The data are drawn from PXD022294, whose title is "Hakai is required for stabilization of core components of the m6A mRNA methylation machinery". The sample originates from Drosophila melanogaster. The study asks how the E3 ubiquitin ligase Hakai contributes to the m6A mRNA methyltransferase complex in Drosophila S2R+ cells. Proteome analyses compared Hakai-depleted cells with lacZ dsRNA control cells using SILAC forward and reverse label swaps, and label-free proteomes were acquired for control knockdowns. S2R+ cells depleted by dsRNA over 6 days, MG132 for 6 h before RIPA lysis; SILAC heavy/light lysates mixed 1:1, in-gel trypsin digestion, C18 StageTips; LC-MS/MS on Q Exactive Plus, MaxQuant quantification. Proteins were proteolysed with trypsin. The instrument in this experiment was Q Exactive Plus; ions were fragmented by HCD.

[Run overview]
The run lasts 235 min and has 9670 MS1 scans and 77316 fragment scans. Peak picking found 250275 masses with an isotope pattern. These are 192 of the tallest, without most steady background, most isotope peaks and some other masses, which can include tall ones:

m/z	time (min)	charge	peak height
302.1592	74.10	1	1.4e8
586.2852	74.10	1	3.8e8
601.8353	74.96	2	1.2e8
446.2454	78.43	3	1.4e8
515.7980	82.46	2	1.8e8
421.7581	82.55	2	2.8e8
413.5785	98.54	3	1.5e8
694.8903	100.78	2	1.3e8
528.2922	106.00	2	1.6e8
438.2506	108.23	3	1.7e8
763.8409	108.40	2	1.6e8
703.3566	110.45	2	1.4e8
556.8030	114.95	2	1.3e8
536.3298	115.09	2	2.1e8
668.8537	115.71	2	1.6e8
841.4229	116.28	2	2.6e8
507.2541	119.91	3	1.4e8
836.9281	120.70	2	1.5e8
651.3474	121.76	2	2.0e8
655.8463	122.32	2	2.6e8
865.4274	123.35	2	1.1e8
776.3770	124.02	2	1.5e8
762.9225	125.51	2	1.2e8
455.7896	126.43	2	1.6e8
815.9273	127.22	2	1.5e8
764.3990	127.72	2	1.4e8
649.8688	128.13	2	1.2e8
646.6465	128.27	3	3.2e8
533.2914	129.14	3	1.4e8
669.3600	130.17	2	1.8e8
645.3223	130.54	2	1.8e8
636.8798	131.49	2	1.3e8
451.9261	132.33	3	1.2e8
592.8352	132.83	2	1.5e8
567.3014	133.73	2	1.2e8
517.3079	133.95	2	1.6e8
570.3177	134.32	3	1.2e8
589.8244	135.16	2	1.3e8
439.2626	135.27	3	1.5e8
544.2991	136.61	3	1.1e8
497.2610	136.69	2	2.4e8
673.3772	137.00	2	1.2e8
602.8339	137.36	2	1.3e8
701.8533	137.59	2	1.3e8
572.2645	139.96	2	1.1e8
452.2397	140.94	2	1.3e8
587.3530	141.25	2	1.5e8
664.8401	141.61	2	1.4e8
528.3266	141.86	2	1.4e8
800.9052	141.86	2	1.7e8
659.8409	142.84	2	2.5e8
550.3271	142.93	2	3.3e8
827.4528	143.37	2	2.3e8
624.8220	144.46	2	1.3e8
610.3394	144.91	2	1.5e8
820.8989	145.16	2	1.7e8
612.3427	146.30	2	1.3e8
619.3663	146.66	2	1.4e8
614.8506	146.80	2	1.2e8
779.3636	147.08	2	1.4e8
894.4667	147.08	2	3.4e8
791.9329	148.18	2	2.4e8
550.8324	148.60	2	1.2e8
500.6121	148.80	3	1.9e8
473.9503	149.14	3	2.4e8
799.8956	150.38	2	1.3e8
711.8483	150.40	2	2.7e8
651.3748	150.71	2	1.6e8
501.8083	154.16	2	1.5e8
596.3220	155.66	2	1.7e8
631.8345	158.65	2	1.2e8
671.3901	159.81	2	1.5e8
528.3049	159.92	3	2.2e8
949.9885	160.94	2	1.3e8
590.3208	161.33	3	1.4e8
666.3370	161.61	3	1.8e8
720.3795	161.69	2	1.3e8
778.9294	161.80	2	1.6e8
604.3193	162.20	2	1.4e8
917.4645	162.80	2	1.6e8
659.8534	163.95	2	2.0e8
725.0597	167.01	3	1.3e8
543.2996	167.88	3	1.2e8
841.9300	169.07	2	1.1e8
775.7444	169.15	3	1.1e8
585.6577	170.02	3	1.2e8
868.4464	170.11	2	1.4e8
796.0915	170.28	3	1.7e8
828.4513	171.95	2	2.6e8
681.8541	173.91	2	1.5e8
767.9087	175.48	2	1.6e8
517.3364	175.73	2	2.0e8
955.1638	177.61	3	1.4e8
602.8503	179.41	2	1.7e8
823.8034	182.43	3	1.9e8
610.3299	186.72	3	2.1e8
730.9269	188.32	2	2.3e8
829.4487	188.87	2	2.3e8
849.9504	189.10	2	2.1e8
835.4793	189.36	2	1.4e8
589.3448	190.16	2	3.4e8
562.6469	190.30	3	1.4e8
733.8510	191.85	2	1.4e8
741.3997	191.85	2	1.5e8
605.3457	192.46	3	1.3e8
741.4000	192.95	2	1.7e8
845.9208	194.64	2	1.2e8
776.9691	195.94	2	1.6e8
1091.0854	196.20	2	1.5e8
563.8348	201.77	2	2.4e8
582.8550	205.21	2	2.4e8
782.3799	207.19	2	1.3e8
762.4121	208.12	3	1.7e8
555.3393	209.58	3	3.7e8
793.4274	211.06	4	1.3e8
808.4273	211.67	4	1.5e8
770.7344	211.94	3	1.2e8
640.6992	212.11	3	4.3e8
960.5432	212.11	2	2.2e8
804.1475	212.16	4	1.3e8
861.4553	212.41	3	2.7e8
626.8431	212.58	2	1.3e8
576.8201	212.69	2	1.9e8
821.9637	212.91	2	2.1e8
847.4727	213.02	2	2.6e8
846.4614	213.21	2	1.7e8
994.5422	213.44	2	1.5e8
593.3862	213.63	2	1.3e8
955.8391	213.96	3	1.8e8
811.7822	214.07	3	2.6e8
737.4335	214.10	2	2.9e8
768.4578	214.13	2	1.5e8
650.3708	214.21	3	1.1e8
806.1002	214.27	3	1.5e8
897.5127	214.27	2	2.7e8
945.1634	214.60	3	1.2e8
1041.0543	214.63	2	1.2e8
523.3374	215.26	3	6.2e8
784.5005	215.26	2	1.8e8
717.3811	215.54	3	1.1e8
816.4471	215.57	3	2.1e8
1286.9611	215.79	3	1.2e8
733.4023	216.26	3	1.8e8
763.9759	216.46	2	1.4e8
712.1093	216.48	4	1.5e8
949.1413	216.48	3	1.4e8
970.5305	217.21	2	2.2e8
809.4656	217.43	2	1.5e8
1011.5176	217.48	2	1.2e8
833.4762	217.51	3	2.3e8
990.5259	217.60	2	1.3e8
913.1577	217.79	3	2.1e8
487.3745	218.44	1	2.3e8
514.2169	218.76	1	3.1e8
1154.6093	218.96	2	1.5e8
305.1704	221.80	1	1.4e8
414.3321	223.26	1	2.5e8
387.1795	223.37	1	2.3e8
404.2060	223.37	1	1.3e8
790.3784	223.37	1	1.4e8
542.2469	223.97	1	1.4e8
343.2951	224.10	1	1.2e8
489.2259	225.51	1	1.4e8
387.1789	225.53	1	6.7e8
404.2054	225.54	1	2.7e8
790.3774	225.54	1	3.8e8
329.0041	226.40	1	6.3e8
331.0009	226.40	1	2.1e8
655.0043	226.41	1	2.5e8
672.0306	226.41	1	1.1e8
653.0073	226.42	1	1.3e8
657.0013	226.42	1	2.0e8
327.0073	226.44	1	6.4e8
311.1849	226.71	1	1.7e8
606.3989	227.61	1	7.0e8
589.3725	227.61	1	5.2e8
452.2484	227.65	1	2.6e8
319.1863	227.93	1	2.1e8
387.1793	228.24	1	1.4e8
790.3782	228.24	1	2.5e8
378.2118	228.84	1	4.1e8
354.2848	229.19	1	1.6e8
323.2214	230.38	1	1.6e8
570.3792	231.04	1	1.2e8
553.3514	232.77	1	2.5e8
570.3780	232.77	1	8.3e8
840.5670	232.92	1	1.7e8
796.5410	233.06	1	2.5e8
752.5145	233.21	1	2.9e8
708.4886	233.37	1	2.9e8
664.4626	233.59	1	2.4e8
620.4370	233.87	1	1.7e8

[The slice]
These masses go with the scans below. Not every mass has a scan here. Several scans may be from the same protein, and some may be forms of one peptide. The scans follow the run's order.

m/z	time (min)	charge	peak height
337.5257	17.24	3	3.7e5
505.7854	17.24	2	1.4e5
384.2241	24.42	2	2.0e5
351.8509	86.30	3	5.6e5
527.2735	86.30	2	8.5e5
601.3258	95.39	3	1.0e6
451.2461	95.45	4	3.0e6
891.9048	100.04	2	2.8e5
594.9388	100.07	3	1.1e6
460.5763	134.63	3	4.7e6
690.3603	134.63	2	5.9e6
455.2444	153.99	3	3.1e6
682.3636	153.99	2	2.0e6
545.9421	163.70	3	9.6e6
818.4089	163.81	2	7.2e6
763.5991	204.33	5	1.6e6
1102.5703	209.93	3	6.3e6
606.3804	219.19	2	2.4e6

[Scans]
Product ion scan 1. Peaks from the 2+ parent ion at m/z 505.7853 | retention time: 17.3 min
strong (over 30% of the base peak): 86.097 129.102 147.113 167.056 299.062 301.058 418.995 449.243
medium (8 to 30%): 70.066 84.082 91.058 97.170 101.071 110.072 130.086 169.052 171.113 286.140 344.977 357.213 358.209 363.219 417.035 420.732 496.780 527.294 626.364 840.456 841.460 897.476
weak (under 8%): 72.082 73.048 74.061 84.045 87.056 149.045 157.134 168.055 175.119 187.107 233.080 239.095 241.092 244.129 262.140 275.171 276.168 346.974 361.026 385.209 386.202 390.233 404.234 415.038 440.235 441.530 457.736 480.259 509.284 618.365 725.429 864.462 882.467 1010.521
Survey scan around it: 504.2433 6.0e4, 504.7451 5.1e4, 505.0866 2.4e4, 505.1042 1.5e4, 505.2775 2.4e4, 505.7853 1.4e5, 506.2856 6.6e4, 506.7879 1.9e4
Peak assignments: 147.113 y_1+ +K, 262.140 y_2+ +D, 390.233 y_3+ +K, 527.294 y_4+ +H, 626.364 y_5+ +V, 725.429 y_6+ +V, 363.219 y_6++, 840.456 y_7+ +D, 420.732 y_7++, 897.476 y_8+ +G, 449.243 y_8++, 171.113 b_2+ +IG, 286.140 b_3+ +D, 385.209 b_4+ +V, 864.462 b_8+, 129.102 y_1-H2O+, 130.086 y_1-NH3+, 244.129 y_2-H2O+, 509.284 y_4-H2O+, 440.235 y_8-H2O++, 357.213 a_4+, 496.780 prec-H2O++, 480.259 internal VHKD, 72.082 imm V, 84.082 imm K-NH3, 86.097 imm L/I, 110.072 imm H
Candidates:
- IGDVVHKDK [99%]

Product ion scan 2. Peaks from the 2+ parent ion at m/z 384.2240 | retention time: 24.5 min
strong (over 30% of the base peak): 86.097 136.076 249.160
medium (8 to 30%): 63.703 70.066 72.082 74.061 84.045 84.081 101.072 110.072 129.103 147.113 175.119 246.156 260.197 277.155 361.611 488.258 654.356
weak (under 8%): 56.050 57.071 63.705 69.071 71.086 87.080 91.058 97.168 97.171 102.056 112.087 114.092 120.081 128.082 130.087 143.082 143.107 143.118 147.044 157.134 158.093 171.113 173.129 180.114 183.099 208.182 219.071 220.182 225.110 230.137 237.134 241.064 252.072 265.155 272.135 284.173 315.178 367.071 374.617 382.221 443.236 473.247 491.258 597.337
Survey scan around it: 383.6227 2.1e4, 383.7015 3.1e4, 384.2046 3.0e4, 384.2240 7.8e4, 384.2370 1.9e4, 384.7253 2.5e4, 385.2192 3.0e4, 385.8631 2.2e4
Peak assignments: 147.113 y_1+ +K, 284.173 y_2+ +H, 597.337 y_5+ +DVV, 654.356 y_6+ +G, 171.113 b_2+ +IG, 129.103 y_1-H2O+, 130.087 y_1-NH3+, 143.118 a_2+, 72.082 imm V, 84.081 imm K-NH3, 86.097 imm L/I, 110.072 imm H
Candidates:
- IGDVVHK [35%]

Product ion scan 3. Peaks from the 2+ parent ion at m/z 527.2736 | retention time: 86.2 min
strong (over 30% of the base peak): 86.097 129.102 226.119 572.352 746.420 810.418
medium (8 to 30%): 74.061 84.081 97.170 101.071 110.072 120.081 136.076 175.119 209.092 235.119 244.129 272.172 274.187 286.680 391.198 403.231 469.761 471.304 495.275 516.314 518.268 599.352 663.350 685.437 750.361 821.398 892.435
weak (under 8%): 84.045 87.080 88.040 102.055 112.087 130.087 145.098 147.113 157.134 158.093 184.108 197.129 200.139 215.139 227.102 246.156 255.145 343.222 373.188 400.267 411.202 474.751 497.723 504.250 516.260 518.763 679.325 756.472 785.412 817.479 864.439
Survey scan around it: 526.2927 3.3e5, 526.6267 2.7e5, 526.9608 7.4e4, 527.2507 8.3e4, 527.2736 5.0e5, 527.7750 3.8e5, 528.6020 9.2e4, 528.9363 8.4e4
Peak assignments: 175.119 y_1+ +R, 274.187 y_2+ +V, 403.231 y_3+ +E, 516.314 y_4+ +I, 663.350 y_5+ +M(ox), 810.418 y_6+ +F, 469.761 y_7++ +K, 244.129 b_2+ +DK, 391.198 b_3+ +F, 158.093 y_1-NH3+, 599.352 y_5-CH4SO+, 746.420 y_6-CH4SO+, 226.119 b_2-H2O+, 227.102 b_2-NH3+, 373.188 b_3-H2O+, 88.040 a_1+, 495.275 prec-CH4SO++, 518.268 prec-H2O++, 518.763 prec-NH3++, 84.045 imm E-H2O, 84.081 imm K-NH3, 86.097 imm L/I, 102.055 imm E, 112.087 imm R-NH3, 120.081 imm F
Candidates:
- DKFM(ox)IEVR [99%]

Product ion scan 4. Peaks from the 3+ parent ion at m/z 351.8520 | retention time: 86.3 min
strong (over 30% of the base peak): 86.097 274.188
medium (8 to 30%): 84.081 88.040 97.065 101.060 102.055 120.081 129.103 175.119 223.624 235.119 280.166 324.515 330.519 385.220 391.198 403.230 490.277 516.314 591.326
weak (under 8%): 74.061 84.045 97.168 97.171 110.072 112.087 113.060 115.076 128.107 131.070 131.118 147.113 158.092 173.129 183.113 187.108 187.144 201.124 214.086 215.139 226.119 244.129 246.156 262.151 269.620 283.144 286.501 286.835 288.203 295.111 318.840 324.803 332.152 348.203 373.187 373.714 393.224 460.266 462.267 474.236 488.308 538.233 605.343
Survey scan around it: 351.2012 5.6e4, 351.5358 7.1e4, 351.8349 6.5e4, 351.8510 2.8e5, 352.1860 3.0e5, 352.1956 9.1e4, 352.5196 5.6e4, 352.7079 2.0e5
The same neutral mass as scan 3, in a different charge state and at about the same time. Recurring here: that scan's b_2+, b_3+, y_1+, y_2+, y_3+ and y_4+.
Peak assignments: 175.119 y_1+ +R, 274.188 y_2+ +V, 403.230 y_3+ +E, 516.314 y_4+ +I, 244.129 b_2+ +DK, 391.198 b_3+ +F, 538.233 b_4+ +M(ox), 269.620 b_4++, 158.092 y_1-NH3+, 385.220 y_3-H2O+, 226.119 b_2-H2O+, 373.187 b_3-H2O+, 474.236 b_4-CH4SO+, 88.040 a_1+, 330.519 prec-CH4SO+++, 295.111 internal FM(ox), 84.045 imm E-H2O, 84.081 imm K-NH3, 86.097 imm L/I, 102.055 imm E, 112.087 imm R-NH3, 120.081 imm F
Candidates:
- DKFM(ox)IEVR [99%]

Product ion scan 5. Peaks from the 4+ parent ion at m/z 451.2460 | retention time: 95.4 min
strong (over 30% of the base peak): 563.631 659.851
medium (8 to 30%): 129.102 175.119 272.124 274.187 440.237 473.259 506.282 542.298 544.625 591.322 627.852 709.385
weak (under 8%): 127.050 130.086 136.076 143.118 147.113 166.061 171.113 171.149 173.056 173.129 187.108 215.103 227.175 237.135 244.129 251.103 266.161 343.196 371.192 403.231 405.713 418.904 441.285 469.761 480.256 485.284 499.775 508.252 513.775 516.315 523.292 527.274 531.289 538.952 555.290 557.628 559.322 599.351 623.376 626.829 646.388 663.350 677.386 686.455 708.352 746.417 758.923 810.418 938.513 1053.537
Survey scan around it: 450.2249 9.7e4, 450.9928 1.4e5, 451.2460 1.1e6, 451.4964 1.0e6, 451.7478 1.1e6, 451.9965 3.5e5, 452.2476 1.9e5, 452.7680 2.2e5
Relative to scan 4, this peptide measures about 748.42 Da heavier. Shared peaks include scan 4's y_1+, y_2+, y_3+ and y_4+.
Peak assignments: 175.119 y_1+ +R, 274.187 y_2+ +V, 403.231 y_3+ +E, 516.315 y_4+ +I, 663.350 y_5+ +M(ox), 810.418 y_6+ +F, 405.713 y_6++, 938.513 y_7+ +K, 469.761 y_7++, 1053.537 y_8+ +D, 527.274 y_8++, 591.322 y_9++ +K, 659.851 y_10++ +H, 440.237 y_10+++, 709.385 y_11++ +V, 473.259 y_11+++, 758.923 y_12++ +V, 506.282 y_12+++, 544.625 y_13+++ +D, 563.631 y_14+++ +G, 171.113 b_2+ +IG, 599.351 y_5-CH4SO+, 746.417 y_6-CH4SO+, 559.322 y_9-CH4SO++, 627.852 y_10-CH4SO++, 677.386 y_11-CH4SO++, 143.118 a_2+, 173.056 internal GD, 187.108 internal DV-CO, 215.103 internal DV, 237.135 internal VH, 244.129 internal KD, 266.161 internal HK, 272.124 internal GDV, 371.192 internal GDVV, 480.256 internal VHKD
Candidates:
- IGDVVHKDKFM(ox)IEVR [99%]

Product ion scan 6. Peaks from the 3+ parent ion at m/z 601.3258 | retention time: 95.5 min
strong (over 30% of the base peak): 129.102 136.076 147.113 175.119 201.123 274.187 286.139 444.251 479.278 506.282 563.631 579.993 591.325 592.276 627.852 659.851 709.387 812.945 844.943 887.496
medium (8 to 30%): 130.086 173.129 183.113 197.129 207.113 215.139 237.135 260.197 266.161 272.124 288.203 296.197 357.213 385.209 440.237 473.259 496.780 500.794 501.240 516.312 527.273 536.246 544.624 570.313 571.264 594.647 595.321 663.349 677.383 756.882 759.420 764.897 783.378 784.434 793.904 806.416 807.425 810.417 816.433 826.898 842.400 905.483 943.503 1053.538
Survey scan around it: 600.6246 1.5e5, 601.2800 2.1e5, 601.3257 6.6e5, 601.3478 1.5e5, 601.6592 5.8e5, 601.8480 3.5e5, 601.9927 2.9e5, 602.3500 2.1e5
Same neutral mass as scan 5, in a different charge state and at about the same time. The peaks in common include scan 5's y_8+, y_8++, y_9++, y_10++, y_11++, y_12+++, y_13+++ and y_14+++.
Peak assignments: 175.119 y_1+ +R, 274.187 y_2+ +V, 516.312 y_4+ +IE, 663.349 y_5+ +M(ox), 810.417 y_6+ +F, 1053.538 y_8+ +DK, 527.273 y_8++, 591.325 y_9++ +K, 659.851 y_10++ +H, 709.387 y_11++ +V, 506.282 y_12+++ +V, 816.433 y_13++ +D, 544.624 y_13+++, 844.943 y_14++ +G, 563.631 y_14+++, 286.139 b_3+ +IGD, 385.209 b_4+ +V, 496.780 b_9++, 570.313 b_10++ +F, 764.897 b_13++ +M(ox)IE, 627.852 y_10-CH4SO++, 677.383 y_11-CH4SO++, 784.434 y_13-CH4SO++, 807.425 y_13-H2O++, 812.945 y_14-CH4SO++, 357.213 a_4+, 579.993 prec-CH4SO+++, 595.321 prec-H2O+++, 272.124 internal GDV
Candidates:
- IGDVVHKDKFM(ox)IEVR [99%]

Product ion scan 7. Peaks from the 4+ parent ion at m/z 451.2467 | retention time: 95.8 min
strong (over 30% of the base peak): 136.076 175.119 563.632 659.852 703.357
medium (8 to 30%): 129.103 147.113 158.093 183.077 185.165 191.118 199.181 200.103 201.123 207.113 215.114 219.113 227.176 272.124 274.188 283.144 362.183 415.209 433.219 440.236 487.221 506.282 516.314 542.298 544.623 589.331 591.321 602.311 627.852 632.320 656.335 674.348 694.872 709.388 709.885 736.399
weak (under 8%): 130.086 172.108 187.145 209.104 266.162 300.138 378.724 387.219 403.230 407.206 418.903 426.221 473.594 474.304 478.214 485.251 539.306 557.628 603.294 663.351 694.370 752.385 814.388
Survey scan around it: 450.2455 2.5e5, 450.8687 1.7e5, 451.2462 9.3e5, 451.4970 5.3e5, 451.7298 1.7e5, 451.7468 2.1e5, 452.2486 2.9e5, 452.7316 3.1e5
The same neutral mass as scan 6, in a different charge state and at about the same time. The peaks in common include scan 6's y_4+, y_5+, y_9++, y_10++, y_11++, y_12+++, y_13+++ and y_14+++.
Peak assignments: 175.119 y_1+ +R, 274.188 y_2+ +V, 403.230 y_3+ +E, 516.314 y_4+ +I, 663.351 y_5+ +M(ox), 591.321 y_9++, 659.852 y_10++ +H, 440.236 y_10+++, 709.388 y_11++ +V, 506.282 y_12+++ +V, 544.623 y_13+++ +D, 563.632 y_14+++ +G, 158.093 y_1-NH3+, 627.852 y_10-CH4SO++, 272.124 internal GDV, 709.885 y_11++ M+1
Candidates:
- IGDVVHKDKFM(ox)IEVR [99%]

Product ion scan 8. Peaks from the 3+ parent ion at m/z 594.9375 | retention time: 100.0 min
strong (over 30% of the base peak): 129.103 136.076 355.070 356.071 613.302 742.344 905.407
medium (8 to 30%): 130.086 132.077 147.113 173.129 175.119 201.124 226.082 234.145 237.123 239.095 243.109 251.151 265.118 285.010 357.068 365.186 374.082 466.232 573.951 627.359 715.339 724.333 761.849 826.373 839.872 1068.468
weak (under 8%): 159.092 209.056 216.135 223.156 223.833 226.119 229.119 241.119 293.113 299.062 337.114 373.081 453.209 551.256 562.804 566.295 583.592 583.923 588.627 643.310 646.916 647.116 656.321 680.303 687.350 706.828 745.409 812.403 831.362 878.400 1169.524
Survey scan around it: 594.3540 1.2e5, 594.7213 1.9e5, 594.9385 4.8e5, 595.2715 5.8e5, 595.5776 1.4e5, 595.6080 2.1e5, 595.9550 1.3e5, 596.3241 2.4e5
Peak assignments: 147.113 y_1+ +K, 234.145 y_2+ +S, 365.186 y_3+ +M, 466.232 y_4+ +T, 613.302 y_5+ +F, 742.344 y_6+ +E, 905.407 y_7+ +Y, 453.209 y_7++, 1068.468 y_8+ +Y, 1169.524 y_9+ +T, 706.828 y_11++ +DK, 243.109 b_2+ +NQ, 715.339 b_6+, 878.400 b_7+ +Y, 129.103 y_1-H2O+, 130.086 y_1-NH3+, 216.135 y_2-H2O+, 724.333 y_6-H2O+, 761.849 y_12-H2O++, 826.373 y_13-NH3++, 226.082 b_2-NH3+, 237.123 internal TY-CO, 265.118 internal TY, 293.113 internal YE, 136.076 imm Y
Candidates:
- NQQDKTYYEFTMSK [99%]

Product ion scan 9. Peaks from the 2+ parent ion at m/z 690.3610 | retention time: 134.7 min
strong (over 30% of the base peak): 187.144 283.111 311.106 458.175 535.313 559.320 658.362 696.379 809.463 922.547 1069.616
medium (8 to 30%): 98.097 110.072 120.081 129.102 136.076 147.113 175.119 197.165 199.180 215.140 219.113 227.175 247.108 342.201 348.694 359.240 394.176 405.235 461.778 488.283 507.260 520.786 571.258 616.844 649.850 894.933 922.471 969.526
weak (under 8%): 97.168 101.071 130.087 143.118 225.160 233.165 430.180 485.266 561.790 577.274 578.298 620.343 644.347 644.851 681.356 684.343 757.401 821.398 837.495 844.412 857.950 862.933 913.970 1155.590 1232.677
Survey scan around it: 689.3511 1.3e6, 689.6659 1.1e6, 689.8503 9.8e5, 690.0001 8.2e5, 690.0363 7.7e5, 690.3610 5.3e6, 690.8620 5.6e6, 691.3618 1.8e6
Peak assignments: 175.119 y_1+ +R, 359.240 y_3+ +AL, 488.283 y_4+ +E, 559.320 y_5+ +A, 696.379 y_6+ +H, 348.694 y_6++, 809.463 y_7+ +L, 405.235 y_7++, 922.547 y_8+ +L, 461.778 y_8++, 1069.616 y_9+ +F, 535.313 y_9++, 1232.677 y_10+ +Y, 616.844 y_10++, 311.106 b_2+ +M(ox)Y, 458.175 b_3+ +F, 571.258 b_4+ +L, 684.343 b_5+ +L, 821.398 b_6+ +H, 247.108 b_2-CH4SO+, 394.176 b_3-CH4SO+, 507.260 b_4-CH4SO+, 620.343 b_5-CH4SO+, 757.401 b_6-CH4SO+, 283.111 a_2+, 430.180 a_3+, 658.362 prec-CH4SO++, 681.356 prec-H2O++, 199.180 internal LL-CO, 227.175 internal LL, 110.072 imm H, 120.081 imm F, 136.076 imm Y
Candidates:
- M(ox)YFLLHAEALR [99%]

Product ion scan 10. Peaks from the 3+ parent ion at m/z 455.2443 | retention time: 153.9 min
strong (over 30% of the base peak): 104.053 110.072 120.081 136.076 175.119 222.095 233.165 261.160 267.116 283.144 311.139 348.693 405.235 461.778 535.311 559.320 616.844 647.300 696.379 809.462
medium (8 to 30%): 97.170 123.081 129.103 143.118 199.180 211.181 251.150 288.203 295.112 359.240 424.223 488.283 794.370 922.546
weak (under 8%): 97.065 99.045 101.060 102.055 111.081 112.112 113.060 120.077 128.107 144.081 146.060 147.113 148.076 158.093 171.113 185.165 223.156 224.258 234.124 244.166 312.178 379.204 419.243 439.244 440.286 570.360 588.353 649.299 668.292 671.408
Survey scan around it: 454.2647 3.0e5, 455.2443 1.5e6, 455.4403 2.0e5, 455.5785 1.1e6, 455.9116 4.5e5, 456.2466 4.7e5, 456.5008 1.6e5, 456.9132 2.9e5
Compared with scan 9, this peptide measures about 16.00 Da lighter. The peaks in common include scan 9's y_6+, y_6++, y_7+, y_7++, y_8+, y_8++, y_9++ and y_10++. Shifted by that mass: that scan's b_2+ to 295.112.
Peak assignments: 175.119 y_1+ +R, 288.203 y_2+ +L, 359.240 y_3+ +A, 488.283 y_4+ +E, 559.320 y_5+ +A, 696.379 y_6+ +H, 348.693 y_6++, 809.462 y_7+ +L, 405.235 y_7++, 922.546 y_8+ +L, 461.778 y_8++, 535.311 y_9++ +F, 616.844 y_10++ +Y, 295.112 b_2+ +MY, 158.093 y_1-NH3+, 267.116 a_2+, 223.156 internal LH-CO, 233.165 internal FL-CO, 251.150 internal LH, 261.160 internal FL, 283.144 internal YF-CO, 311.139 internal YF, 424.223 internal YFL, 102.055 imm E, 104.053 imm M, 110.072 imm H, 120.081 imm F, 136.076 imm Y
Candidates:
- MYFLLHAEALR [99%]

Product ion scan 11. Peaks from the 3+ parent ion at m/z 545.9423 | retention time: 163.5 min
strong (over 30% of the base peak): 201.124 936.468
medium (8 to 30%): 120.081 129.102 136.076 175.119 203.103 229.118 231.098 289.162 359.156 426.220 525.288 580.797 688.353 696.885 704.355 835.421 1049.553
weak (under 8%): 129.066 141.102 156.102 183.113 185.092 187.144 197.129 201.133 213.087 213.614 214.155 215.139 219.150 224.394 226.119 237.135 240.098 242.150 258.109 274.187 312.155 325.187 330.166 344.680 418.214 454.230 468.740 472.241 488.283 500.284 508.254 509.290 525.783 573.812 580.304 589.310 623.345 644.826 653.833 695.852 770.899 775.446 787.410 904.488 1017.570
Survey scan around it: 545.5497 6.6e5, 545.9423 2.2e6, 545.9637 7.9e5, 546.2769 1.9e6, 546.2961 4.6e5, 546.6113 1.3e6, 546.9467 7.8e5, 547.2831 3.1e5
Peak assignments: 175.119 y_1+ +R, 289.162 y_2+ +N, 426.220 y_3+ +H, 213.614 y_3++, 525.288 y_4+ +V, 688.353 y_5+ +Y, 344.680 y_5++, 835.421 y_6+ +F, 418.214 y_6++, 936.468 y_7+ +T, 468.740 y_7++, 1049.553 y_8+ +L, 589.310 y_9++ +Q, 653.833 y_10++ +E, 704.355 y_11++ +T, 229.118 b_2+ +DL, 330.166 b_3+ +T, 580.304 y_9-H2O++, 580.797 y_9-NH3++, 644.826 y_10-H2O++, 312.155 b_3-H2O+, 201.124 a_2+, 187.144 internal LT-CO, 197.129 internal LT-H2O, 203.103 internal TE-CO, 213.087 internal TE-H2O, 214.155 internal QL-CO, 215.139 internal LT, 231.098 internal TE, 237.135 internal VH, 240.098 internal EQ-H2O, 242.150 internal QL, 258.109 internal EQ, 359.156 internal TEQ, 472.241 internal LTEQ, 120.081 imm F, 136.076 imm Y
Candidates:
- DLTEQLTFYVHNR [99%]
Another precursor seems to contribute: GSVFVELEFKPEVR, 3+, precursor 545.96. Ions: 274.187 y_2+, 500.284 y_4+, 775.446 y_6+, 904.488 y_7+, 1017.570 y_8+

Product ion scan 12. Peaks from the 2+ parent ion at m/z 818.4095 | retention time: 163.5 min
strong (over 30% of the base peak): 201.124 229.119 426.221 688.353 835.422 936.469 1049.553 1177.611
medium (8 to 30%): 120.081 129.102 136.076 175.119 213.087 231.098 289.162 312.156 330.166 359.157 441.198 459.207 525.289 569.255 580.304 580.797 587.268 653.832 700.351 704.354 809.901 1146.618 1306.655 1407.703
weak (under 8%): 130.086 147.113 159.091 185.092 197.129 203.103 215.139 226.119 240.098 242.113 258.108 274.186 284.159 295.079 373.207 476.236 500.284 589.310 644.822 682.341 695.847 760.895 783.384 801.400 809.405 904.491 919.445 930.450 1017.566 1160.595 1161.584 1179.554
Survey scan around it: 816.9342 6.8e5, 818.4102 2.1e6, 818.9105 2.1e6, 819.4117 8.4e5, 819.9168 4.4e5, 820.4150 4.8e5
Same neutral mass as scan 11, at another charge and at about the same time. Recurring here: that scan's y_4+, y_5+, y_6+, y_7+, y_8+, y_9++, y_10++ and y_11++.
Peak assignments: 175.119 y_1+ +R, 289.162 y_2+ +N, 426.221 y_3+ +H, 525.289 y_4+ +V, 688.353 y_5+ +Y, 835.422 y_6+ +F, 936.469 y_7+ +T, 1049.553 y_8+ +L, 1177.611 y_9+ +Q, 589.310 y_9++, 1306.655 y_10+ +E, 653.832 y_10++, 1407.703 y_11+ +T, 704.354 y_11++, 760.895 y_12++ +L, 229.119 b_2+ +DL, 330.166 b_3+ +T, 459.207 b_4+ +E, 587.268 b_5+ +Q, 700.351 b_6+ +L, 801.400 b_7+ +T, 919.445 y_7-NH3+, 1160.595 y_9-NH3+, 580.304 y_9-H2O++, 580.797 y_9-NH3++, 644.822 y_10-H2O++, 695.847 y_11-NH3++, 312.156 b_3-H2O+, 441.198 b_4-H2O+, 569.255 b_5-H2O+, 682.341 b_6-H2O+, 783.384 b_7-H2O+, 930.450 b_8-H2O+, 201.124 a_2+, 809.405 prec-H2O++, 809.901 prec-NH3++, 197.129 internal LT-H2O, 203.103 internal TE-CO, 213.087 internal TE-H2O, 215.139 internal LT, 231.098 internal TE, 240.098 internal EQ-H2O, 258.108 internal EQ, 359.157 internal TEQ, 120.081 imm F, 136.076 imm Y
Candidates:
- DLTEQLTFYVHNR [99%]

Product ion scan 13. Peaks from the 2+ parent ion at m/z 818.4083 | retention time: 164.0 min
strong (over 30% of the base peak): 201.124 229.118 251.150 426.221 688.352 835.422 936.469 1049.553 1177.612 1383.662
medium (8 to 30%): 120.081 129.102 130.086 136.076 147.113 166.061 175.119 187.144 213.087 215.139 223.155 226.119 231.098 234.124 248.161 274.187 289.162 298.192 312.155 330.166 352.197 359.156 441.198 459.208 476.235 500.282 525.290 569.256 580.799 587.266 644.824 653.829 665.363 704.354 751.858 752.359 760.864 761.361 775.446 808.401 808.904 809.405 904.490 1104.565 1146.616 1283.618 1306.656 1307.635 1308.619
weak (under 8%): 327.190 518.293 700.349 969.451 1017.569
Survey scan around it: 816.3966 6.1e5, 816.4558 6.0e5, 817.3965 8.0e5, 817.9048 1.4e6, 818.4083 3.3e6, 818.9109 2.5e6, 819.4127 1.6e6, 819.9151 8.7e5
Same precursor as scan 12 and at about the same time. The peaks in common include that scan's y_5+, y_6+, y_7+, y_8+, y_9+, y_10+, y_10++ and y_11++.
Peak assignments: 175.119 y_1+ +R, 289.162 y_2+ +N, 426.221 y_3+ +H, 525.290 y_4+ +V, 688.352 y_5+ +Y, 835.422 y_6+ +F, 936.469 y_7+ +T, 1049.553 y_8+ +L, 1177.612 y_9+ +Q, 1306.656 y_10+ +E, 653.829 y_10++, 704.354 y_11++ +T, 229.118 b_2+ +DL, 330.166 b_3+ +T, 459.208 b_4+ +E, 587.266 b_5+ +Q, 700.349 b_6+ +L, 580.799 y_9-NH3++, 644.824 y_10-H2O++, 312.155 b_3-H2O+, 441.198 b_4-H2O+, 569.256 b_5-H2O+, 201.124 a_2+, 809.405 prec-H2O++, 187.144 internal LT-CO, 213.087 internal TE-H2O, 215.139 internal LT, 231.098 internal TE, 359.156 internal TEQ, 120.081 imm F, 136.076 imm Y
Candidates:
- DLTEQLTFYVHNR [99%]
Another precursor seems to contribute: LHTEC(nem)FIFGNVTK, 2+, precursor 817.40. Ions: 147.113 y_1+, 248.161 y_2+, 251.150 b_2+, 352.197 b_3+, 518.293 y_5+, 665.363 y_6+, 969.451 b_7+, 1383.662 y_11+

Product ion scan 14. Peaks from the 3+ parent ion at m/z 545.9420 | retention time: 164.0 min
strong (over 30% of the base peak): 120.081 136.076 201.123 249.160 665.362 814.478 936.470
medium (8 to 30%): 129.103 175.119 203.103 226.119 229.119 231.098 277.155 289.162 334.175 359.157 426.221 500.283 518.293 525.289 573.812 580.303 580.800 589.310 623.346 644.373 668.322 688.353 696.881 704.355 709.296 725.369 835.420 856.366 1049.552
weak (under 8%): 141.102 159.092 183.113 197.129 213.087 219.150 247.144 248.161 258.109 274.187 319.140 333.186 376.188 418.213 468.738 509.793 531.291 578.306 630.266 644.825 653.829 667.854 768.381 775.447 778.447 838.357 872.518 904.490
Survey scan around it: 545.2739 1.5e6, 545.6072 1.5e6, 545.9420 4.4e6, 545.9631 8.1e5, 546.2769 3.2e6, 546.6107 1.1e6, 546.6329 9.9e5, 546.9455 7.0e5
The same neutral mass as scan 12, in a different charge state and at about the same time. The peaks in common include scan 12's y_4+, y_5+, y_6+, y_7+, y_8+, y_9++, y_10++ and y_11++.
Peak assignments: 175.119 y_1+ +R, 289.162 y_2+ +N, 426.221 y_3+ +H, 525.289 y_4+ +V, 688.353 y_5+ +Y, 835.420 y_6+ +F, 418.213 y_6++, 936.470 y_7+ +T, 468.738 y_7++, 1049.552 y_8+ +L, 589.310 y_9++ +Q, 653.829 y_10++ +E, 704.355 y_11++ +T, 229.119 b_2+ +DL, 580.303 y_9-H2O++, 580.800 y_9-NH3++, 644.825 y_10-H2O++, 201.123 a_2+, 203.103 internal TE-CO, 213.087 internal TE-H2O, 231.098 internal TE, 258.109 internal EQ, 359.157 internal TEQ, 120.081 imm F, 136.076 imm Y
Candidates:
- DLTEQLTFYVHNR [99%]
Another precursor seems to contribute: YLGLLENLR, 2+, precursor 545.82. Ions: 277.155 b_2+, 334.175 b_3+, 531.291 y_4+, 644.373 y_5+, 814.478 y_7+

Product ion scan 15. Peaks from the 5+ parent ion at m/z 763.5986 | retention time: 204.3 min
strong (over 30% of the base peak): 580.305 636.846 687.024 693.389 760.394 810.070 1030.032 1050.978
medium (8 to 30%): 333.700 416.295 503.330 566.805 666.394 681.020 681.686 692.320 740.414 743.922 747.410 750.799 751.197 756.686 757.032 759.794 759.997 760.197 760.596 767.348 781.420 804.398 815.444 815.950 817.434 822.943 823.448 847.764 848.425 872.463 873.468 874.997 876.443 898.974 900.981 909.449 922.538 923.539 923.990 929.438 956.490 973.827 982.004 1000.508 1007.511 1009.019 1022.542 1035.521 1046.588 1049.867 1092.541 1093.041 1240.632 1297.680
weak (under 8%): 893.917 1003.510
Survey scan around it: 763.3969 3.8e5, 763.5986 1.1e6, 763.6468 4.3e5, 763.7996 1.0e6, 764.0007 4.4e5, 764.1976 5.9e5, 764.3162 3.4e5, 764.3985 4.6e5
Peak assignments: 416.295 y_3+ +LKR, 503.330 y_4+ +S, 666.394 y_5+ +Y, 333.700 y_5++, 781.420 y_6+ +D, 743.922 y_12++, 817.434 y_13++ +M(ox), 898.974 y_14++ +Y, 956.490 y_15++ +D, 1035.521 y_17++ +GT, 1092.541 y_18++ +N, 810.070 y_20+++ +PF, 847.764 y_21+++ +L, 909.449 b_7+, 1022.542 b_8+ +L, 580.305 b_9++ +H, 636.846 b_10++ +L, 693.389 b_11++ +L, 815.444 b_13++ +PF, 872.463 b_14++ +N, 900.981 b_15++ +G, 1009.019 b_17++ +TD, 973.827 b_24+++, 1049.867 b_26+++ +ID, 1000.508 b_17-NH3++, 759.794 prec-H2O^5, 759.997 prec-NH3^5, 760.197 prec-NH3^5 M+1, 760.394 prec-NH3^5 M+2, 760.596 prec-NH3^5 M+3, 815.950 b_13++ M+1, 1093.041 y_18++ M+1
Candidates:
- RFNTYLNLHLLPFNGTDYM(ox)PRPLEIDYSLKR via the M+1 peak [98%]

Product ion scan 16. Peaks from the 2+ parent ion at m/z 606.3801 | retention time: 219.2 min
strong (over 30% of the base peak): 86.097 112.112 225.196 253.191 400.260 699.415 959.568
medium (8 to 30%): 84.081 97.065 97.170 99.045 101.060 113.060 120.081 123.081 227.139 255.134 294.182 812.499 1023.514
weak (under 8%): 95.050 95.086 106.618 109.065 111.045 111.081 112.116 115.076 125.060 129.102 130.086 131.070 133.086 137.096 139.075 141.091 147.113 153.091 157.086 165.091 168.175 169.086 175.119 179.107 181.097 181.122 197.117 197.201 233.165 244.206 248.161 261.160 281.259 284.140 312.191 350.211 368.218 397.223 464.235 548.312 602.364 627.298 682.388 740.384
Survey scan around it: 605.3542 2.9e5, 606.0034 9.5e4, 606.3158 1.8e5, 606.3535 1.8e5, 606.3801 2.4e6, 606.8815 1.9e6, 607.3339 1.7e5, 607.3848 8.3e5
Peak assignments: 175.119 y_1+ +R, 602.364 y_5+, 699.415 y_6+ +P, 350.211 y_6++, 812.499 y_7+ +L, 959.568 y_8+ +F, 253.191 b_2+ +(+26)-LI, 400.260 b_3+ +F, 682.388 y_6-NH3+, 112.112 a_1+, 225.196 a_2+, 233.165 internal IF-CO, 261.160 internal IF, 86.097 imm L/I, 120.081 imm F
Candidates:
- (+26)-LIFLPSILNR [85%]

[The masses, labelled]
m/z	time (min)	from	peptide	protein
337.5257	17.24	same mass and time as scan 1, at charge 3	IGDVVHKDK	Dcr-2
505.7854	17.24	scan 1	IGDVVHKDK	Dcr-2
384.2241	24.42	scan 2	IGDVVHK (only a guess)	Dcr-2, if the peptide is right
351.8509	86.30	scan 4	DKFM(ox)IEVR	Dcr-2
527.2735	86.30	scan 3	DKFM(ox)IEVR	Dcr-2
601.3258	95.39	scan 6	IGDVVHKDKFM(ox)IEVR	Dcr-2
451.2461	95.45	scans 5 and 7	IGDVVHKDKFM(ox)IEVR	Dcr-2
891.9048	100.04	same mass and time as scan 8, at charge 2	NQQDKTYYEFTMSK	Dcr-2
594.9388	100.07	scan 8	NQQDKTYYEFTMSK	Dcr-2
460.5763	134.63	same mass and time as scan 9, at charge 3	M(ox)YFLLHAEALR	Dcr-2
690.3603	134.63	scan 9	M(ox)YFLLHAEALR	Dcr-2
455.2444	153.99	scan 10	MYFLLHAEALR	Dcr-2
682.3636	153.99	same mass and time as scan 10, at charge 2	MYFLLHAEALR	Dcr-2
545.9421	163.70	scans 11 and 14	DLTEQLTFYVHNR	Dcr-2
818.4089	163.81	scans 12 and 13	DLTEQLTFYVHNR	Dcr-2
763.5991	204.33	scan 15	RFNTYLNLHLLPFNGTDYM(ox)PRPLEIDYSLKR via the M+1 peak	Dcr-2
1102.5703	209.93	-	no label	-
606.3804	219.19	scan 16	(+26)-LIFLPSILNR	Dcr-2

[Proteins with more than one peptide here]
- Scans 1, 3, 4, 5, 6, 7, 8, 9, 10, 11, 12, 13, 14, 15 and 16: 8 peptides of Endoribonuclease Dcr-2 (Dcr-2, A1ZAW0). These scans cover residues 911-924, 929-956, 989-1009 and 1011-1041 of its 1722 residues. Scan 2 may belong here too.